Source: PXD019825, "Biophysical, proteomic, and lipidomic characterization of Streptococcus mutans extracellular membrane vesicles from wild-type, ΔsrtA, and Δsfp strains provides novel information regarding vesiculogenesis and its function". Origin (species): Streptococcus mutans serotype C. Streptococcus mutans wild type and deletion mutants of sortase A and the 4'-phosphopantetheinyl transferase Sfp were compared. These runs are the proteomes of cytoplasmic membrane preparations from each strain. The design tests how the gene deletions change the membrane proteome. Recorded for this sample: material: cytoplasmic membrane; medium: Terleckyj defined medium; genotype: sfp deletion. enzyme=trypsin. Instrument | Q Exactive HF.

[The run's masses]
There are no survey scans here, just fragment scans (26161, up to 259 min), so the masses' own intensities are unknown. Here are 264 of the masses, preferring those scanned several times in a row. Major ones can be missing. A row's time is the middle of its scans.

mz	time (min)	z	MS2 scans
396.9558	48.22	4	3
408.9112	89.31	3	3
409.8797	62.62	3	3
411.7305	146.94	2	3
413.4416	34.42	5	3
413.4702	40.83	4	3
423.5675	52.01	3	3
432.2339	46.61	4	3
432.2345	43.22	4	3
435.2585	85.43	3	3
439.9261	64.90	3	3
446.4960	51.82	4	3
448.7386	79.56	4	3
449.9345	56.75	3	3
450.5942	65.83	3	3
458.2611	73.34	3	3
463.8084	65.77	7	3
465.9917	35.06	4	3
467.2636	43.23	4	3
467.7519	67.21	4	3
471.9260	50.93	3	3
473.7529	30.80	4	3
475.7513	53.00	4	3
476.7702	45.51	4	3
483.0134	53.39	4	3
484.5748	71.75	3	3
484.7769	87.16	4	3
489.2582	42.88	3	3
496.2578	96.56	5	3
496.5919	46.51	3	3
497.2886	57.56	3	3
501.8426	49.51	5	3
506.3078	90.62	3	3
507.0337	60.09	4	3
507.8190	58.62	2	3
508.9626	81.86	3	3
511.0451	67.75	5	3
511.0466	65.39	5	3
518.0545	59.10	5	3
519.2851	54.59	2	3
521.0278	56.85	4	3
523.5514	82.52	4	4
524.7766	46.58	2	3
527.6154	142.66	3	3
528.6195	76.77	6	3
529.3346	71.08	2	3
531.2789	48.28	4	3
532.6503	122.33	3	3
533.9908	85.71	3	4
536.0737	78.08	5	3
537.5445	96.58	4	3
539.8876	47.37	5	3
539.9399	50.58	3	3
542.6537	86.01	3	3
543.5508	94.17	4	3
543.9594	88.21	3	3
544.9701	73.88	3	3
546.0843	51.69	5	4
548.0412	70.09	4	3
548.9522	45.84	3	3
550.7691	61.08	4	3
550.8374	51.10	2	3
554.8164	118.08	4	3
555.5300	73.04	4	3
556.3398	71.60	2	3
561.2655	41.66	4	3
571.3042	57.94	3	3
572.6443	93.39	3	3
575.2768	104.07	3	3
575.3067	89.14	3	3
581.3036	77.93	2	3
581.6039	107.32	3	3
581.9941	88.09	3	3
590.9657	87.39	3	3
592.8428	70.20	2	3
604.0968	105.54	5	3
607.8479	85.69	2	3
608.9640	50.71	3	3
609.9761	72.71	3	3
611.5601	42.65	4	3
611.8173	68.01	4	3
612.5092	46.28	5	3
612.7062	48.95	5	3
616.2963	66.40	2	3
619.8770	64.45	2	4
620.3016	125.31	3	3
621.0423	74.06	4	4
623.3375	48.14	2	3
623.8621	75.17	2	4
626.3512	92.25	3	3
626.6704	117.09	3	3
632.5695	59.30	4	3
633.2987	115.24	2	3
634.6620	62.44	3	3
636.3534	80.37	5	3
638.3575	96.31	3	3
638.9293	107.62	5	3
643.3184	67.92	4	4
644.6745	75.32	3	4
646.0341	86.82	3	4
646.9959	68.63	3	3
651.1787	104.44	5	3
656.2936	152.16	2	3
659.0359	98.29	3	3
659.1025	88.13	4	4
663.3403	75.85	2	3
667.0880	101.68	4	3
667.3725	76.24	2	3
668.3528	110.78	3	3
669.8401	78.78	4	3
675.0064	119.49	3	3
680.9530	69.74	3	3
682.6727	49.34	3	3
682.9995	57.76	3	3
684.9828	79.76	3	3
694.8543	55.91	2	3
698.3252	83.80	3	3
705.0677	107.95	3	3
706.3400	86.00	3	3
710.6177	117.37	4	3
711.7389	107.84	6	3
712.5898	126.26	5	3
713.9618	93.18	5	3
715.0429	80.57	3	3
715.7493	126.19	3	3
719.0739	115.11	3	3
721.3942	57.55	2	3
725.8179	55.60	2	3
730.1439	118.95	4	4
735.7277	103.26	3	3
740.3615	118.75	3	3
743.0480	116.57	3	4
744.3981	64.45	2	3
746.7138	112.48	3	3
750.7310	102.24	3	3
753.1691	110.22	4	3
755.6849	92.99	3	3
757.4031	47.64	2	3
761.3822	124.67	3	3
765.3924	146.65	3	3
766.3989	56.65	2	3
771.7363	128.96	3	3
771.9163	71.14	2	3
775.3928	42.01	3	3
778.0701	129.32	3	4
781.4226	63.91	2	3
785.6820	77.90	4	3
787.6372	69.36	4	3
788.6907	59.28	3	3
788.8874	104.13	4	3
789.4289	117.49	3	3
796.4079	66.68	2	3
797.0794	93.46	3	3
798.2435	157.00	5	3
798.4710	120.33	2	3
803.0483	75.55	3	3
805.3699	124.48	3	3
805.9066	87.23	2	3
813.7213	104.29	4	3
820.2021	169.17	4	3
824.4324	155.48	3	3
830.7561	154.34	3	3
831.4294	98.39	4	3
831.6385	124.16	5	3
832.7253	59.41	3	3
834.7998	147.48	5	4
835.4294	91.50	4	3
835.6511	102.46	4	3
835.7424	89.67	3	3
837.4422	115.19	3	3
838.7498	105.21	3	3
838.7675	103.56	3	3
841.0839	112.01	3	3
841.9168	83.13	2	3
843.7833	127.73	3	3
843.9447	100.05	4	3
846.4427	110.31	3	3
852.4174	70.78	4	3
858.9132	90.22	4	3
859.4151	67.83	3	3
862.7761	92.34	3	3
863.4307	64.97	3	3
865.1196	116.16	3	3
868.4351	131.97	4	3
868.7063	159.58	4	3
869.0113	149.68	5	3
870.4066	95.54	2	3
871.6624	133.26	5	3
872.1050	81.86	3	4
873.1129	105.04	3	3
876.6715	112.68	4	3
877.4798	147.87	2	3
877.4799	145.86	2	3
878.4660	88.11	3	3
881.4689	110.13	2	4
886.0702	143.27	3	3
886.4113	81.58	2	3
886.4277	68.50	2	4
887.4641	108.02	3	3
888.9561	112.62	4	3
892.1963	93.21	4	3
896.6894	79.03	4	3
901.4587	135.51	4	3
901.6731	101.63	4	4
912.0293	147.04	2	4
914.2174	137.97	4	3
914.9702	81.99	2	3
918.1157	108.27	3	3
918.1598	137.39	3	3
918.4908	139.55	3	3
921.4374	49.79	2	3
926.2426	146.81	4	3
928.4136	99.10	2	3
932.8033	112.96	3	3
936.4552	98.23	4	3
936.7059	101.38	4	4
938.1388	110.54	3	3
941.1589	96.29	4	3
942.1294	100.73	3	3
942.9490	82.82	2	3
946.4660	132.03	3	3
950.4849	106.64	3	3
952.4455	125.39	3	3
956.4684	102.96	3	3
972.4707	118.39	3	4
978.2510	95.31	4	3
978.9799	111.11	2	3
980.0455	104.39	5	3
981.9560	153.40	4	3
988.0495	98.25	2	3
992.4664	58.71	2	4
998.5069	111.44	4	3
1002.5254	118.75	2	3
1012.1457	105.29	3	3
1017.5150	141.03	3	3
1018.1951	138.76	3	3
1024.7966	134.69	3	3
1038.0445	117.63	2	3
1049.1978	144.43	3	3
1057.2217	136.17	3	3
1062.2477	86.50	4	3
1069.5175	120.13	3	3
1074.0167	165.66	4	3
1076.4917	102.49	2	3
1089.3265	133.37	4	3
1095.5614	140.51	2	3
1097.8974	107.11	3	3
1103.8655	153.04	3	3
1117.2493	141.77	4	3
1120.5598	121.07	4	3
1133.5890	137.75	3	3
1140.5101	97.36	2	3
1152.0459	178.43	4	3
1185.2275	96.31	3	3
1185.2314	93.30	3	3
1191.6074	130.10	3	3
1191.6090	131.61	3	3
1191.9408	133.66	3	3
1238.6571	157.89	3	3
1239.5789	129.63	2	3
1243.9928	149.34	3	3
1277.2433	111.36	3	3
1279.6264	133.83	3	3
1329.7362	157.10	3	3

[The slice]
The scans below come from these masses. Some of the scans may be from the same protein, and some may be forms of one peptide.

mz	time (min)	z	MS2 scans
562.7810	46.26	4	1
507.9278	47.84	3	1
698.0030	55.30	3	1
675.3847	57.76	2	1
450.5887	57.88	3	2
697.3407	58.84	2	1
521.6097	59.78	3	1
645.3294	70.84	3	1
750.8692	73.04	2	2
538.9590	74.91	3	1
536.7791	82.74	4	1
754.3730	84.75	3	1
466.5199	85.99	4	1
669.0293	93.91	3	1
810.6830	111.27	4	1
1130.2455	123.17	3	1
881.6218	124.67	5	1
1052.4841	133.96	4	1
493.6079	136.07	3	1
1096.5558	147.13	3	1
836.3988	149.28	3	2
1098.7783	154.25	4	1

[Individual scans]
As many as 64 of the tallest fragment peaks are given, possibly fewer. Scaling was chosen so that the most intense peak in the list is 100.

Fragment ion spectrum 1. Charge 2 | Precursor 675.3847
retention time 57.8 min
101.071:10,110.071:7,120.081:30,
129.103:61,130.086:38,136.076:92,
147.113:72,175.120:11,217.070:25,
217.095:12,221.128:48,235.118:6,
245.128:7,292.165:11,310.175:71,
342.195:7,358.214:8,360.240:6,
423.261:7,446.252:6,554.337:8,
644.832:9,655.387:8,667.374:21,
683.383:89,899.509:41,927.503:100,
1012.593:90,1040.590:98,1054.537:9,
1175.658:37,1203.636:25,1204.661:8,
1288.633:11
First choice: RLGINEPFLYK 0.99
What each peak is: {"imm. F": 120.081, "y1-H2O": 129.103, "y1-NH3": 130.086, "imm. Y": 136.076, "y1": 147.113, "int(PF)": 245.128, "y2-H2O": 292.165, "y2": 310.175, "b6(2+)": 342.195, "int(PFL)": 358.214, "y3": 423.261, "b5": 554.337, "a6": 655.387, "y5": 667.374, "b6": 683.383, "a8": 899.509, "b8": 927.503, "a9": 1012.593, "b9": 1040.590, "y10-H2O": 1175.658, "b10": 1203.636}

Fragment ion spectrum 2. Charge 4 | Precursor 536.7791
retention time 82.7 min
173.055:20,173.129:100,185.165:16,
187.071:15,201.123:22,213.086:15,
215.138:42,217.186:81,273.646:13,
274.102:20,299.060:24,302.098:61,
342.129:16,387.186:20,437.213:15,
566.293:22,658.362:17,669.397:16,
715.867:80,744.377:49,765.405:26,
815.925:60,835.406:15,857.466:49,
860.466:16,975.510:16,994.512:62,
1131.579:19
First choice: N(deam)GEIVTVDAIHHLTHSMLR 0.90
What each peak is: {"b2": 173.055, "int(VT-CO)": 173.129, "int(GE)": 187.071, "int(VT)": 201.123, "int(LT)": 215.138, "a3": 274.102, "b3": 302.098, "int(TVDA)": 387.186, "int(DAIH)": 437.213, "y9(2+)": 566.293, "y12(2+)": 715.867, "y6": 744.377, "y13(2+)": 765.405, "y14(2+)": 815.925, "y7": 857.466, "y8": 994.512, "y9": 1131.579}

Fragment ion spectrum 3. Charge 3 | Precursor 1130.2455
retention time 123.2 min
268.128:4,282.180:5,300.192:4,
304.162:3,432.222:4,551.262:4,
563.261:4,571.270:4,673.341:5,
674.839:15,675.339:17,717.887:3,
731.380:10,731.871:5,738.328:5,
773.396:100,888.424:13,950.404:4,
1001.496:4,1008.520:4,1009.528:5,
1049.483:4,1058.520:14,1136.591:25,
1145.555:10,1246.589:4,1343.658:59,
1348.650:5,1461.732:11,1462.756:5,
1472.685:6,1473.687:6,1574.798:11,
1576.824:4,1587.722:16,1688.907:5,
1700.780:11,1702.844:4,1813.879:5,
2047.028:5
First choice: VSIVC(cam)ALQHQPDLIILDEPTSGLDPLMQER selected as M+1 0.99
What each peak is: {"b3-H2O": 282.180, "b3": 300.192, "y2": 304.162, "y3": 432.222, "y4": 563.261, "int(PTSGLD)": 571.270, "b12(2+)": 674.839, "b12(2+) 13C": 675.339, "b13(2+)": 731.380, "y6": 773.396, "y7": 888.424, "y8": 1001.496, "b9": 1008.520, "b9 13C": 1009.528, "y9": 1058.520, "b10": 1136.591, "y10": 1145.555, "y11": 1246.589, "y12": 1343.658, "b12": 1348.650, "b13": 1461.732, "y13": 1472.685, "y13 13C": 1473.687, "y14": 1587.722, "y16": 1813.879}

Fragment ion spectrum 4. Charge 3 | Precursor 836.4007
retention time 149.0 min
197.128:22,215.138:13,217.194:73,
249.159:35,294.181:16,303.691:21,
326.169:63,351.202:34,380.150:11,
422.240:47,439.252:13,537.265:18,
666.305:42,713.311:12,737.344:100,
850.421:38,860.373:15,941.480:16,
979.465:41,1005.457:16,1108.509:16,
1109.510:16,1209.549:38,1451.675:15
First choice: LYDTYGFPVELTEELAEDAGFK 0.99
What each peak is: {"int(PV)": 197.128, "int(LT)": 215.138, "a2": 249.159, "y2": 294.181, "int(PVE)": 326.169, "y3": 351.202, "y4": 422.240, "int(PVEL)": 439.252, "y5": 537.265, "y6": 666.305, "b6": 713.311, "y7": 737.344, "y8": 850.421, "b7": 860.373, "y9": 979.465, "y10": 1108.509, "y10 13C": 1109.510, "y11": 1209.549, "y13": 1451.675}

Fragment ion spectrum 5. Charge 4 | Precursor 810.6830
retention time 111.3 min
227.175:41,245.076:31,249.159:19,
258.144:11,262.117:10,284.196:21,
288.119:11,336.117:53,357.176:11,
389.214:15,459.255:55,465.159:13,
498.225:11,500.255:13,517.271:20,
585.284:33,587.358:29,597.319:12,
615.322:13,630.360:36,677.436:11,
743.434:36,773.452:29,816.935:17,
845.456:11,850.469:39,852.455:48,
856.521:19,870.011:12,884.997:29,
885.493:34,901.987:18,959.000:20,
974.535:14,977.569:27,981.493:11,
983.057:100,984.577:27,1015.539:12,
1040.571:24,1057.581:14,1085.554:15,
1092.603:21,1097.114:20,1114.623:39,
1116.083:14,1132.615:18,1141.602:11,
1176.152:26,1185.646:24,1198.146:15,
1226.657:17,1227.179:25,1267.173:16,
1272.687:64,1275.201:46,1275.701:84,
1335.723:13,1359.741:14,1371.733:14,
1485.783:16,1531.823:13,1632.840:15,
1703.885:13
First choice: IIGYDEPTSALDPELRQEVEKLILQNQK 0.99
What each peak is: {"b2": 227.175, "y2-NH3": 258.144, "b3": 284.196, "int(GYD)": 336.117, "int(QEV)": 357.176, "y3": 389.214, "int(GYDE)": 465.159, "y4": 517.271, "int(PTSALD)": 585.284, "y5": 630.360, "y6": 743.434, "y22(3+)": 850.469, "y7": 856.521, "y14(2+)": 870.011, "y16-NH3(2+)": 974.535, "y16(2+)": 983.057, "y17(2+)": 1040.571, "y18(2+)": 1097.114, "y20(2+)": 1176.152, "y21(2+)": 1226.657, "y22(2+)": 1275.201, "y22(2+) 13C": 1275.701}

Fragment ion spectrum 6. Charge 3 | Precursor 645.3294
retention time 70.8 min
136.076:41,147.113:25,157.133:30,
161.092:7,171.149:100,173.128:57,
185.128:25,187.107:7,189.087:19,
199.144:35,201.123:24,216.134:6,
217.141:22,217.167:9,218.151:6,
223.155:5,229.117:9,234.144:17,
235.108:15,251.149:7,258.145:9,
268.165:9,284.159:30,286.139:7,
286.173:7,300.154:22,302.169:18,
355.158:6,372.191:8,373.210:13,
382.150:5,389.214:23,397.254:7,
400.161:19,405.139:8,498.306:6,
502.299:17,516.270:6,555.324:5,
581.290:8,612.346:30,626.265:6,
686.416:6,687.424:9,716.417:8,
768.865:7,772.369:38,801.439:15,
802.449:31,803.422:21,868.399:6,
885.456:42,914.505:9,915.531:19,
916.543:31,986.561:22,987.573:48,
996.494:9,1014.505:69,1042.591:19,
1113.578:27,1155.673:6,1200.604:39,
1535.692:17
First choice: VVSIGDYSVELC(cam)GGTHLK 0.99
What each peak is: {"imm. Y": 136.076, "y1": 147.113, "a2": 171.149, "int(SI-CO)": 173.128, "int(VS)": 187.107, "b2": 199.144, "int(SI)": 201.123, "int(HL-CO)": 223.155, "int(VE)": 229.117, "int(HL)": 251.149, "int(SIG)": 258.145, "b3-H2O": 268.165, "int(IGD)": 286.139, "b3": 286.173, "y3": 397.254, "y4": 498.306, "y5": 555.324, "y6": 612.346, "y7": 772.369, "y8": 885.456, "y9-H2O": 996.494, "y9": 1014.505, "y10": 1113.578, "y11": 1200.604, "y14": 1535.692}

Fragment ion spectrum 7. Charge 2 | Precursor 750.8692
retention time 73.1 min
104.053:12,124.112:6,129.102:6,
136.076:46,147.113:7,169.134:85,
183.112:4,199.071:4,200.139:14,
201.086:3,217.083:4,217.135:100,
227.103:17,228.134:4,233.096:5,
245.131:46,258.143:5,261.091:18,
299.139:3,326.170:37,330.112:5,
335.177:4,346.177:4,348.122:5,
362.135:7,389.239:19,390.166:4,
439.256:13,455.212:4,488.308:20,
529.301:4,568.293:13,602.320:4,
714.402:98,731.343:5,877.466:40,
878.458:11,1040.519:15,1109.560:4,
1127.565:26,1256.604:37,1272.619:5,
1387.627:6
First choice: IMESYYPEVLEK 0.99
What each peak is: {"imm. M": 104.053, "y1-H2O": 129.102, "imm. Y": 136.076, "y1": 147.113, "int(ES-H2O)": 199.071, "int(ES)": 217.083, "a2": 217.135, "int(PE)": 227.103, "int(ME-CO)": 233.096, "b2": 245.131, "y2-H2O": 258.143, "int(ME)": 261.091, "int(PEV)": 326.170, "int(MES-H2O)": 330.112, "a3": 346.177, "int(MES)": 348.122, "y3": 389.239, "int(YPE)": 390.166, "int(PEVL)": 439.256, "y4": 488.308, "int(PEVLE)": 568.293, "y6": 714.402, "y7": 877.466, "y8": 1040.519, "y9-H2O": 1109.560, "y9": 1127.565, "y10": 1256.604}

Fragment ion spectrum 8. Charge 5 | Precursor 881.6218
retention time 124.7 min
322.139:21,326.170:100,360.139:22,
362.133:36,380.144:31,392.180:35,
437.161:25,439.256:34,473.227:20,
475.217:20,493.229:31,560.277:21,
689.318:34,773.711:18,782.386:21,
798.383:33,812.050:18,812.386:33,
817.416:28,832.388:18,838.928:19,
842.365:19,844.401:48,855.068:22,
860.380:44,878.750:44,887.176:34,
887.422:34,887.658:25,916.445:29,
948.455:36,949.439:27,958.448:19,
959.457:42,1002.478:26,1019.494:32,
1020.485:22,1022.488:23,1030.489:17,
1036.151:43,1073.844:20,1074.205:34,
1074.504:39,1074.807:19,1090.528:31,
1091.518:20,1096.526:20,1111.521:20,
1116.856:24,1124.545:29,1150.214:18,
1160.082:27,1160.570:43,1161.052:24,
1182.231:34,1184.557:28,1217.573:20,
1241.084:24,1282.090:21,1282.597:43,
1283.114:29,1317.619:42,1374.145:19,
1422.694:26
First choice: LYDTYGFPVELTEELAEDAGFKIDHQGFQAAMKEQQER 0.99
What each peak is: {"int(TYG)": 322.139, "int(PVE)": 326.170, "int(TEE)": 360.139, "int(YDT-H2O)": 362.133, "int(YDT)": 380.144, "b3": 392.180, "int(PVEL)": 439.256, "b4-H2O": 475.217, "b4": 493.229, "y4": 560.277, "y5": 689.318, "y20(3+)": 773.711, "y21(3+)": 812.050, "y21(3+) 13C": 812.386, "y6": 817.416, "a7": 832.388, "b7-H2O": 842.365, "y14(2+)": 844.401, "y22(3+)": 855.068, "b7": 860.380, "y23(3+)": 878.750, "y24(3+)": 916.445, "y7": 948.455, "y16-H2O(2+)": 949.439, "y16(2+)": 958.448, "y25(3+)": 959.457, "y26(3+)": 1002.478, "y8": 1019.494, "y17(2+)": 1022.488, "y27(3+)": 1036.151, "y28(3+)": 1073.844, "y9": 1090.528, "y29(3+)": 1116.856, "y19(2+)": 1124.545, "y20(2+)": 1160.082, "y31(3+)": 1182.231, "y21(2+)": 1217.573, "y22(2+)": 1282.090, "y22(2+) 13C": 1282.597, "y23(2+)": 1317.619, "y24(2+)": 1374.145, "y12": 1422.694}

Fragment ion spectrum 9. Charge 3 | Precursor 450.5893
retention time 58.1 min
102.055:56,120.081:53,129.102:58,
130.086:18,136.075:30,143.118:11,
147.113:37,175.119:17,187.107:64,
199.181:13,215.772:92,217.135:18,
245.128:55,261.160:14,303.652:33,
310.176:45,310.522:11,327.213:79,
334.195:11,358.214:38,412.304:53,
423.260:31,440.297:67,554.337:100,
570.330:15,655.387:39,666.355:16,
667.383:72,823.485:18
Same neutral mass as scan 1, in a different charge state and at about the same time. The peaks in common include scan 1's b5, y1, y2, y3 and y5.
First choice: RLGINEPFLYK 0.99
What each peak is: {"imm. E": 102.055, "imm. F": 120.081, "y1-H2O": 129.102, "y1-NH3": 130.086, "imm. Y": 136.075, "y1": 147.113, "int(PF-CO)": 217.135, "int(PF)": 245.128, "int(FL)": 261.160, "y2": 310.176, "b3": 327.213, "y5(2+)": 334.195, "int(PFL)": 358.214, "a4": 412.304, "y3": 423.260, "b4": 440.297, "b5": 554.337, "y4": 570.330, "b6-NH3": 666.355, "y5": 667.383}

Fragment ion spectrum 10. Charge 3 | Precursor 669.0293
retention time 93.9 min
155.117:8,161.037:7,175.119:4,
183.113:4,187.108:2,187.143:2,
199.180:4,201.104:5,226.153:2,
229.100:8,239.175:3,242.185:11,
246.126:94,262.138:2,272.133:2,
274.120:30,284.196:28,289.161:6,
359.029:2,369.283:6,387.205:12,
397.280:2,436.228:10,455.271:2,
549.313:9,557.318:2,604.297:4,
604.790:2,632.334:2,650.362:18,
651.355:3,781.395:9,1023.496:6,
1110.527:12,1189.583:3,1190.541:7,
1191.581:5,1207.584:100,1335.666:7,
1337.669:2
First choice: C(cam)LLGLIKPSGGQMTLFGGR 0.99
What each peak is: {"y1": 175.119, "int(KP)": 226.153, "int(IK)": 242.185, "a2": 246.126, "y3-NH3": 272.133, "b2": 274.120, "int(LLG)": 284.196, "y3": 289.161, "b3": 387.205, "int(LLGL)": 397.280, "y4": 436.228, "y5": 549.313, "b5": 557.318, "y12(2+)": 604.297, "y6": 650.362, "y7": 781.395, "y10": 1023.496, "y11": 1110.527, "y12-H2O": 1189.583, "y12-NH3": 1190.541, "y12": 1207.584, "y13": 1335.666}

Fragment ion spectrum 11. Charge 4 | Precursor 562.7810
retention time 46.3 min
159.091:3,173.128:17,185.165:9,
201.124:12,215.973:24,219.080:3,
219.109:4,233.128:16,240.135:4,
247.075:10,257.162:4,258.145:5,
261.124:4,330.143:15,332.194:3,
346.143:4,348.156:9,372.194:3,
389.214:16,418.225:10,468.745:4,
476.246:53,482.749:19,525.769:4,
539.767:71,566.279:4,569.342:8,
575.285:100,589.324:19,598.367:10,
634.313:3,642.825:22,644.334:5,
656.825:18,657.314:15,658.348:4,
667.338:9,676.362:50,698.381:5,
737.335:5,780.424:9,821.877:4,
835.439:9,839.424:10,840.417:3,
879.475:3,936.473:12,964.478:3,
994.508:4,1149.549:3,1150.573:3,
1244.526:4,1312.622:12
First choice: RLGLEEHENAYPYSLSGGQK 0.99
What each peak is: {"int(SL-CO)": 173.128, "int(SL)": 201.124, "int(YP-CO)": 233.128, "y2-H2O": 257.162, "y2-NH3": 258.145, "int(YP)": 261.124, "int(SGGQ)": 330.143, "y3": 332.194, "int(PYS)": 348.156, "y4-NH3": 372.194, "y4": 389.214, "b7(2+)": 418.225, "y9(2+)": 468.745, "y5": 476.246, "b8(2+)": 482.749, "b9(2+)": 539.767, "b10-H2O(2+)": 566.279, "b5": 569.342, "b10(2+)": 575.285, "y6": 589.324, "y12-NH3(2+)": 634.313, "y12(2+)": 642.825, "b11(2+)": 656.825, "y7-H2O": 658.348, "y7": 676.362, "b6": 698.381, "b14-NH3(2+)": 821.877, "b7": 835.439, "y8": 839.424, "y9": 936.473, "b8": 964.478, "b10": 1149.549, "b11": 1312.622}

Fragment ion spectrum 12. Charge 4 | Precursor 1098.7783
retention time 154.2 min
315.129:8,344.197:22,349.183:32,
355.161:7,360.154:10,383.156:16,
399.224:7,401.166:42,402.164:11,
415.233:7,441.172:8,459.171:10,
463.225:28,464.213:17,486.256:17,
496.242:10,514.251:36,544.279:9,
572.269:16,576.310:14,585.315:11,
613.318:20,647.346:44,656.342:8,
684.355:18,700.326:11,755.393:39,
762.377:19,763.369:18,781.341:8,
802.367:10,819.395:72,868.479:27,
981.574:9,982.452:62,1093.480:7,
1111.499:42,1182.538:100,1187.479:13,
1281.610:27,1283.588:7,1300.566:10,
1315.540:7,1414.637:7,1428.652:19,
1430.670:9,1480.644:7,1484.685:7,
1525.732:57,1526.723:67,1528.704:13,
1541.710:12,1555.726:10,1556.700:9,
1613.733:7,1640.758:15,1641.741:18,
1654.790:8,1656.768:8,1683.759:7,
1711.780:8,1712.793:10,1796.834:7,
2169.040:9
First choice: no reliable match

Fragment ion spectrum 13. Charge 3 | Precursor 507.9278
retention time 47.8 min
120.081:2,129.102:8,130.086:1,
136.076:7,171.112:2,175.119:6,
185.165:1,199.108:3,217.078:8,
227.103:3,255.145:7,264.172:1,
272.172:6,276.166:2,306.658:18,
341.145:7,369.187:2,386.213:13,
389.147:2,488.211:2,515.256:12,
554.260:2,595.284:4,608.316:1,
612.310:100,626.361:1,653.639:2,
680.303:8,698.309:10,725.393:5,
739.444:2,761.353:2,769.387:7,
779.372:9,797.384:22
First choice: KYFDGSVIPENPR 0.99
What each peak is: {"imm. F": 120.081, "imm. Y": 136.076, "y1": 175.119, "int(PE-CO)": 199.108, "int(PE)": 227.103, "y2-NH3": 255.145, "a2": 264.172, "y2": 272.172, "y5(2+)": 306.658, "b6-NH3(2+)": 341.145, "y3-NH3": 369.187, "y3": 386.213, "y4": 515.256, "b4": 554.260, "y5-NH3": 595.284, "y5": 612.310, "b6-H2O": 680.303, "b6": 698.309, "y6": 725.393, "a7": 769.387, "b7-H2O": 779.372, "b7": 797.384}

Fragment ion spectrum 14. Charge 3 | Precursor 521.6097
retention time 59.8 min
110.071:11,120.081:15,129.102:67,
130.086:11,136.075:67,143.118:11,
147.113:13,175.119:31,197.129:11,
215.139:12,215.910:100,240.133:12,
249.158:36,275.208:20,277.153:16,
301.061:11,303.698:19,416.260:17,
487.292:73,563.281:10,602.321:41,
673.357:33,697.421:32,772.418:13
First choice: YIASQVEVADAGALR 0.99
What each peak is: {"imm. Y": 136.075, "y1": 175.119, "a2": 249.158, "b2": 277.153, "y4": 416.260, "y5": 487.292, "b5": 563.281, "y6": 602.321, "y7": 673.357, "y8": 772.418}

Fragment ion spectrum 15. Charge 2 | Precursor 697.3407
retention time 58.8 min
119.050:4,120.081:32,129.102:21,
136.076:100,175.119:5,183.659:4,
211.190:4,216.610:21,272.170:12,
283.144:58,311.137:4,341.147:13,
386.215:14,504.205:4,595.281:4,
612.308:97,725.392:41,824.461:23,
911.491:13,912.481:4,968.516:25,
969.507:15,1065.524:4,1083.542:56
Compared with scan 13, the neutral mass is about 128.09 Da lighter. Recurring here: that scan's y1, y2, y3, y5 and y6.
First choice: YFDGSVIPENPR 0.99
What each peak is: {"imm. F": 120.081, "imm. Y": 136.076, "y1": 175.119, "y2": 272.170, "a2": 283.144, "b2": 311.137, "int(PEN)": 341.147, "y3": 386.215, "y5-NH3": 595.281, "y5": 612.308, "y6": 725.392, "y7": 824.461, "y8": 911.491, "y9": 968.516, "y10-H2O": 1065.524, "y10": 1083.542}

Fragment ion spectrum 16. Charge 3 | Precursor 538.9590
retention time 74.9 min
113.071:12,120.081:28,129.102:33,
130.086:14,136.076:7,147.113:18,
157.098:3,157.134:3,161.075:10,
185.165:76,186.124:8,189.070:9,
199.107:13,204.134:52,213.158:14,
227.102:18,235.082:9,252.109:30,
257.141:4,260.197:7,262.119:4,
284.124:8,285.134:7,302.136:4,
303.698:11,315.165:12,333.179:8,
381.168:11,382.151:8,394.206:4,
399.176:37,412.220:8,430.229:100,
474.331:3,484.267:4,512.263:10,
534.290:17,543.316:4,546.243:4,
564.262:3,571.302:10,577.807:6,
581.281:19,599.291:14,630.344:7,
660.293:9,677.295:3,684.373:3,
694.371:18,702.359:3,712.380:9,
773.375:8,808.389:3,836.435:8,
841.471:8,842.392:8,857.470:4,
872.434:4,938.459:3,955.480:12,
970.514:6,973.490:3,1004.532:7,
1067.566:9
First choice: VIFNHFNLSIPEGK 0.99
What each peak is: {"imm. F": 120.081, "y1-H2O": 129.102, "y1-NH3": 130.086, "y1": 147.113, "a2": 185.165, "y2-H2O": 186.124, "int(PE-CO)": 199.107, "y2": 204.134, "b2": 213.158, "int(PE)": 227.102, "int(NH)": 252.109, "int(HF-CO)": 257.141, "int(FN)": 262.119, "int(PEG)": 284.124, "int(HF)": 285.134, "y3-H2O": 315.165, "y3": 333.179, "int(FNH)": 399.176, "y4-H2O": 412.220, "y4": 430.229, "b8-H2O(2+)": 484.267, "int(IFNH)": 512.263, "y5": 543.316, "int(FNHF)": 546.243, "y10(2+)": 571.302, "y6": 630.344, "y8": 857.470, "b7": 872.434, "y9": 1004.532}

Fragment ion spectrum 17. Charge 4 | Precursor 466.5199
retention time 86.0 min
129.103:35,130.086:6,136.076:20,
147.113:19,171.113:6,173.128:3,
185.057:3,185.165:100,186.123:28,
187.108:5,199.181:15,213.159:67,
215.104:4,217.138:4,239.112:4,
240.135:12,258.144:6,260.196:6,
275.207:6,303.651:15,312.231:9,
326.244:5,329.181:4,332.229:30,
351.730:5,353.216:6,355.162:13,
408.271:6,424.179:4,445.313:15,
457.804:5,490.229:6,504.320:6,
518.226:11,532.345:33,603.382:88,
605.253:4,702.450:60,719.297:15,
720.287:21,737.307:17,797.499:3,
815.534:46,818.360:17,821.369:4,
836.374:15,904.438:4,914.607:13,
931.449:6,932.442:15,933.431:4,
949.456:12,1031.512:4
First choice: QKDYSDVLVLVASIGKK 0.99
What each peak is: {"y1-H2O": 129.103, "y1-NH3": 130.086, "imm. Y": 136.076, "y1": 147.113, "int(VA)": 171.113, "int(VL-CO)": 185.165, "int(GK)": 186.123, "int(DV-CO)": 187.108, "int(VL)": 213.159, "int(DV)": 215.104, "b2-NH3": 240.135, "int(VAS)": 258.144, "y2": 275.207, "int(LVL)": 326.244, "int(ASIG)": 329.181, "y3": 332.229, "y7(2+)": 351.730, "b3-NH3": 355.162, "y8(2+)": 408.271, "y4": 445.313, "y9(2+)": 457.804, "b4-NH3": 518.226, "y5": 532.345, "y6": 603.382, "b5-NH3": 605.253, "y7": 702.450, "b6-H2O": 719.297, "b6-NH3": 720.287, "b6": 737.307, "y8": 815.534, "b7-H2O": 818.360, "b7": 836.374, "y9": 914.607, "b8-H2O": 931.449, "b8-NH3": 932.442, "b8": 949.456, "b9-NH3": 1031.512}

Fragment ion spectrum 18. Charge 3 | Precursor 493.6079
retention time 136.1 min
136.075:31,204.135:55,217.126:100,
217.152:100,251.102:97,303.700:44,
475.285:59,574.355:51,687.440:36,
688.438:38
First choice: DYSDVLVLVASIGK 0.90
What each peak is: {"imm. Y": 136.075, "y2": 204.135, "a2": 251.102, "y5": 475.285, "y6": 574.355, "y7": 687.440}

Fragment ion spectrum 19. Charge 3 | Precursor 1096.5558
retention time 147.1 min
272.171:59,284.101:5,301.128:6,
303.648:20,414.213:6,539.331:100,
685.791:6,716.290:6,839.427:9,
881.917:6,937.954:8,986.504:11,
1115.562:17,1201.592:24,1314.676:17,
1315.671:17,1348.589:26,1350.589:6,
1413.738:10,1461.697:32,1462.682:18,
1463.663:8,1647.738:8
First choice: AEDIENDRYIEIWNIVLSQFNADPAVPR 0.90
What each peak is: {"y2": 272.171, "int(WN)": 301.128, "int(IWN)": 414.213, "y5": 539.331, "y8": 839.427, "b15(2+)": 937.954, "y9": 986.504, "y11": 1201.592, "y12": 1314.676, "y12 13C": 1315.671, "b11": 1348.589, "y13": 1413.738, "b12": 1461.697, "b13": 1647.738}

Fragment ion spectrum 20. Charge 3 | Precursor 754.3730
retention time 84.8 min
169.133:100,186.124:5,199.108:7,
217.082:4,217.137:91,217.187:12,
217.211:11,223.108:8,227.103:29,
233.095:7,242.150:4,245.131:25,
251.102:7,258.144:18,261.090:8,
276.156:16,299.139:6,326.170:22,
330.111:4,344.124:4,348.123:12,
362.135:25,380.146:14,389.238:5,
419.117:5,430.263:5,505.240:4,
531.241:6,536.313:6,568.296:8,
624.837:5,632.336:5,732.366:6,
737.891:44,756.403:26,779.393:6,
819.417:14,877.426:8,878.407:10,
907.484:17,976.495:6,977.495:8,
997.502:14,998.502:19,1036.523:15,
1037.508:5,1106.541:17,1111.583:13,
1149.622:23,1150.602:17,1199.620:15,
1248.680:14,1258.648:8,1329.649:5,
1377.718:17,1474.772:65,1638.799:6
Against scan 7, this peptide measures about 760.37 Da heavier. Shared peaks include scan 7's b2 and y3. Moved by the same mass: that scan's y1 to 907.484 (y7 here), y4 to 1248.680 (y10 here), y6 to 1474.772 (y12 here).
First choice: IMESYYPEVLEKQDFIEK 0.99
What each peak is: {"int(PE-CO)": 199.108, "int(ES)": 217.082, "a2": 217.137, "int(SY-CO)": 223.108, "int(PE)": 227.103, "int(ME-CO)": 233.095, "b2": 245.131, "int(SY)": 251.102, "y2-H2O": 258.144, "int(ME)": 261.090, "y2": 276.156, "y5(2+)": 326.170, "int(MES-H2O)": 330.111, "int(MES)": 348.123, "int(ESY-H2O)": 362.135, "int(ESY)": 380.146, "y3": 389.238, "y4": 536.313, "int(PEVLE)": 568.296, "y10(2+)": 624.837, "y12(2+)": 737.891, "y6": 779.393, "y13(2+)": 819.417, "y7": 907.484, "y8": 1036.523, "y9": 1149.622, "y10": 1248.680, "y11": 1377.718, "y12": 1474.772}

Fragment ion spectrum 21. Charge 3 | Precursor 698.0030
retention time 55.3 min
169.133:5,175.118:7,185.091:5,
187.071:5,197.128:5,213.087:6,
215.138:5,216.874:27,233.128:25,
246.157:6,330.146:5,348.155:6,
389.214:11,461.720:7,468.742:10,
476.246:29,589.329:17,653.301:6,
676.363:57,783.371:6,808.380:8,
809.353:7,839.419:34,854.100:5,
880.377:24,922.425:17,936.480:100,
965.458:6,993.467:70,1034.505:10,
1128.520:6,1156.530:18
Relative to scan 11, the neutral mass is about 156.11 Da lighter. Shared peaks include that scan's y4, y5, y6, y7, y8, y9 and y9(2+). Moved by the same mass, divided by the ion's charge: that scan's b8 to 808.380 (b7 here), b9(2+) to 461.720 (b8(2+) here), b11 to 1156.530 (b10 here).
First choice: LGLEEHENAYPYSLSGGQK 0.99
What each peak is: {"int(PYS-H2O)": 330.146, "int(PYS)": 348.155, "y4": 389.214, "b8(2+)": 461.720, "y9(2+)": 468.742, "y5": 476.246, "y6": 589.329, "y7": 676.363, "b7": 808.380, "y8": 839.419, "b8": 922.425, "y9": 936.480, "b9": 993.467, "b10": 1156.530}

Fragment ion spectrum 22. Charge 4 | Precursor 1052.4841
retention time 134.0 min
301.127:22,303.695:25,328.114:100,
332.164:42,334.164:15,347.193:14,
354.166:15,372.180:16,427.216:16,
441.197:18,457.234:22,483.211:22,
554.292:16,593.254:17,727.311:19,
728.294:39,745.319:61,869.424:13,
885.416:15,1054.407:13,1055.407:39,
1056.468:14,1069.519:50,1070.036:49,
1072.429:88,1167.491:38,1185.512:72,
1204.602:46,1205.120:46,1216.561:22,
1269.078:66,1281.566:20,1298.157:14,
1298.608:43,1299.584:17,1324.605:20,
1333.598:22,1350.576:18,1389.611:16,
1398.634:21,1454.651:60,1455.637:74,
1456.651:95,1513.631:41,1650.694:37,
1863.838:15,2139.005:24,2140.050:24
First choice: QLEEMNPDDLLIEEPSLESLFLHYYEEKDNDHTIS selected as M+1 0.90
What each peak is: {"int(HY)": 301.127, "int(PDD)": 328.114, "b3-NH3": 354.166, "int(EPSL)": 427.216, "int(PDDL)": 441.197, "y4": 457.234, "b4-NH3": 483.211, "b6-H2O": 727.311, "b6-NH3": 728.294, "b6": 745.319, "b9-H2O": 1054.407, "b9-NH3": 1055.407, "b9": 1072.429, "b10-H2O": 1167.491, "b10": 1185.512, "y21(2+)": 1269.078, "b11-NH3": 1281.566, "b11": 1298.608, "y22-H2O(2+)": 1324.605, "y22(2+)": 1333.598, "y11": 1350.576, "y23-NH3(2+)": 1389.611, "y24(2+)": 1454.651, "y12": 1513.631, "y13": 1650.694}

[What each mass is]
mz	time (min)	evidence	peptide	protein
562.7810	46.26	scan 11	RLGLEEHENAYPYSLSGGQK	Amino acid ABC transporter ATP-binding protein (A0AAX1K3Q5)
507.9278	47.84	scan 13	KYFDGSVIPENPR	alaS
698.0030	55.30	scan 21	LGLEEHENAYPYSLSGGQK	Amino acid ABC transporter ATP-binding protein (A0AAX1K3Q5)
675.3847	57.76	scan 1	RLGINEPFLYK	alaS
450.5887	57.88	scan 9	RLGINEPFLYK	alaS
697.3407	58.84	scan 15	YFDGSVIPENPR	alaS
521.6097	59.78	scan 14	YIASQVEVADAGALR	alaS
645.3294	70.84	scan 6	VVSIGDYSVELC(cam)GGTHLK	alaS
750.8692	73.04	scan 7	IMESYYPEVLEK	alaS
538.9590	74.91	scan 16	VIFNHFNLSIPEGK	Amino acid ABC transporter ATP-binding protein (A0AAX1K3Q5)
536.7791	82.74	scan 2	N(deam)GEIVTVDAIHHLTHSMLR	ABC transporter ATP-binding protein (A0AAX1K4M4)
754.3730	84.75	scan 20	IMESYYPEVLEKQDFIEK	alaS
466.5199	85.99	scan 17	QKDYSDVLVLVASIGKK	alaS
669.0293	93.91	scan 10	C(cam)LLGLIKPSGGQMTLFGGR	ABC transporter ATP-binding protein (A0AAX1K4M4)
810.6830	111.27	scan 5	IIGYDEPTSALDPELRQEVEKLILQNQK	Amino acid ABC transporter ATP-binding protein (A0AAX1K3Q5)
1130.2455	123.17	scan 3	VSIVC(cam)ALQHQPDLIILDEPTSGLDPLMQER selected as M+1	ABC transporter ATP-binding protein (A0AAX1K4M4)
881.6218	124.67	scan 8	LYDTYGFPVELTEELAEDAGFKIDHQGFQAAMKEQQER	alaS
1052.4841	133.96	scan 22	QLEEMNPDDLLIEEPSLESLFLHYYEEKDNDHTIS selected as M+1	ABC transporter ATP-binding protein (A0AAX1K4M4)
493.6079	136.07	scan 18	DYSDVLVLVASIGK	alaS
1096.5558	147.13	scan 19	AEDIENDRYIEIWNIVLSQFNADPAVPR	alaS
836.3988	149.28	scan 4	LYDTYGFPVELTEELAEDAGFK	alaS
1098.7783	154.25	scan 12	unknown	-

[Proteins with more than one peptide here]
- Scans 1, 4, 6, 7, 8, 9, 13, 14, 15, 17, 18, 19 and 20: 12 peptides of Alanine--tRNA ligase (alaS, Q8CWY0). These scans cover residues 50-62, 190-217, 319-329, 337-354, 397-434, 658-675, 777-791 and 799-815 of its 872 residues.
- Scans 2, 3, 10 and 22: 4 peptides of ABC transporter ATP-binding protein (IGS65_002910, A0AAX1K4M4). These scans cover residues 54-72, 143-172, 209-227 and 252-286 of its 286 residues.
- Scans 5, 11, 16 and 21: 4 peptides of Amino acid ABC transporter ATP-binding protein (IGS65_002405, A0AAX1K3Q5). These scans cover residues 15-28, 120-139 and 154-181 of its 209 residues.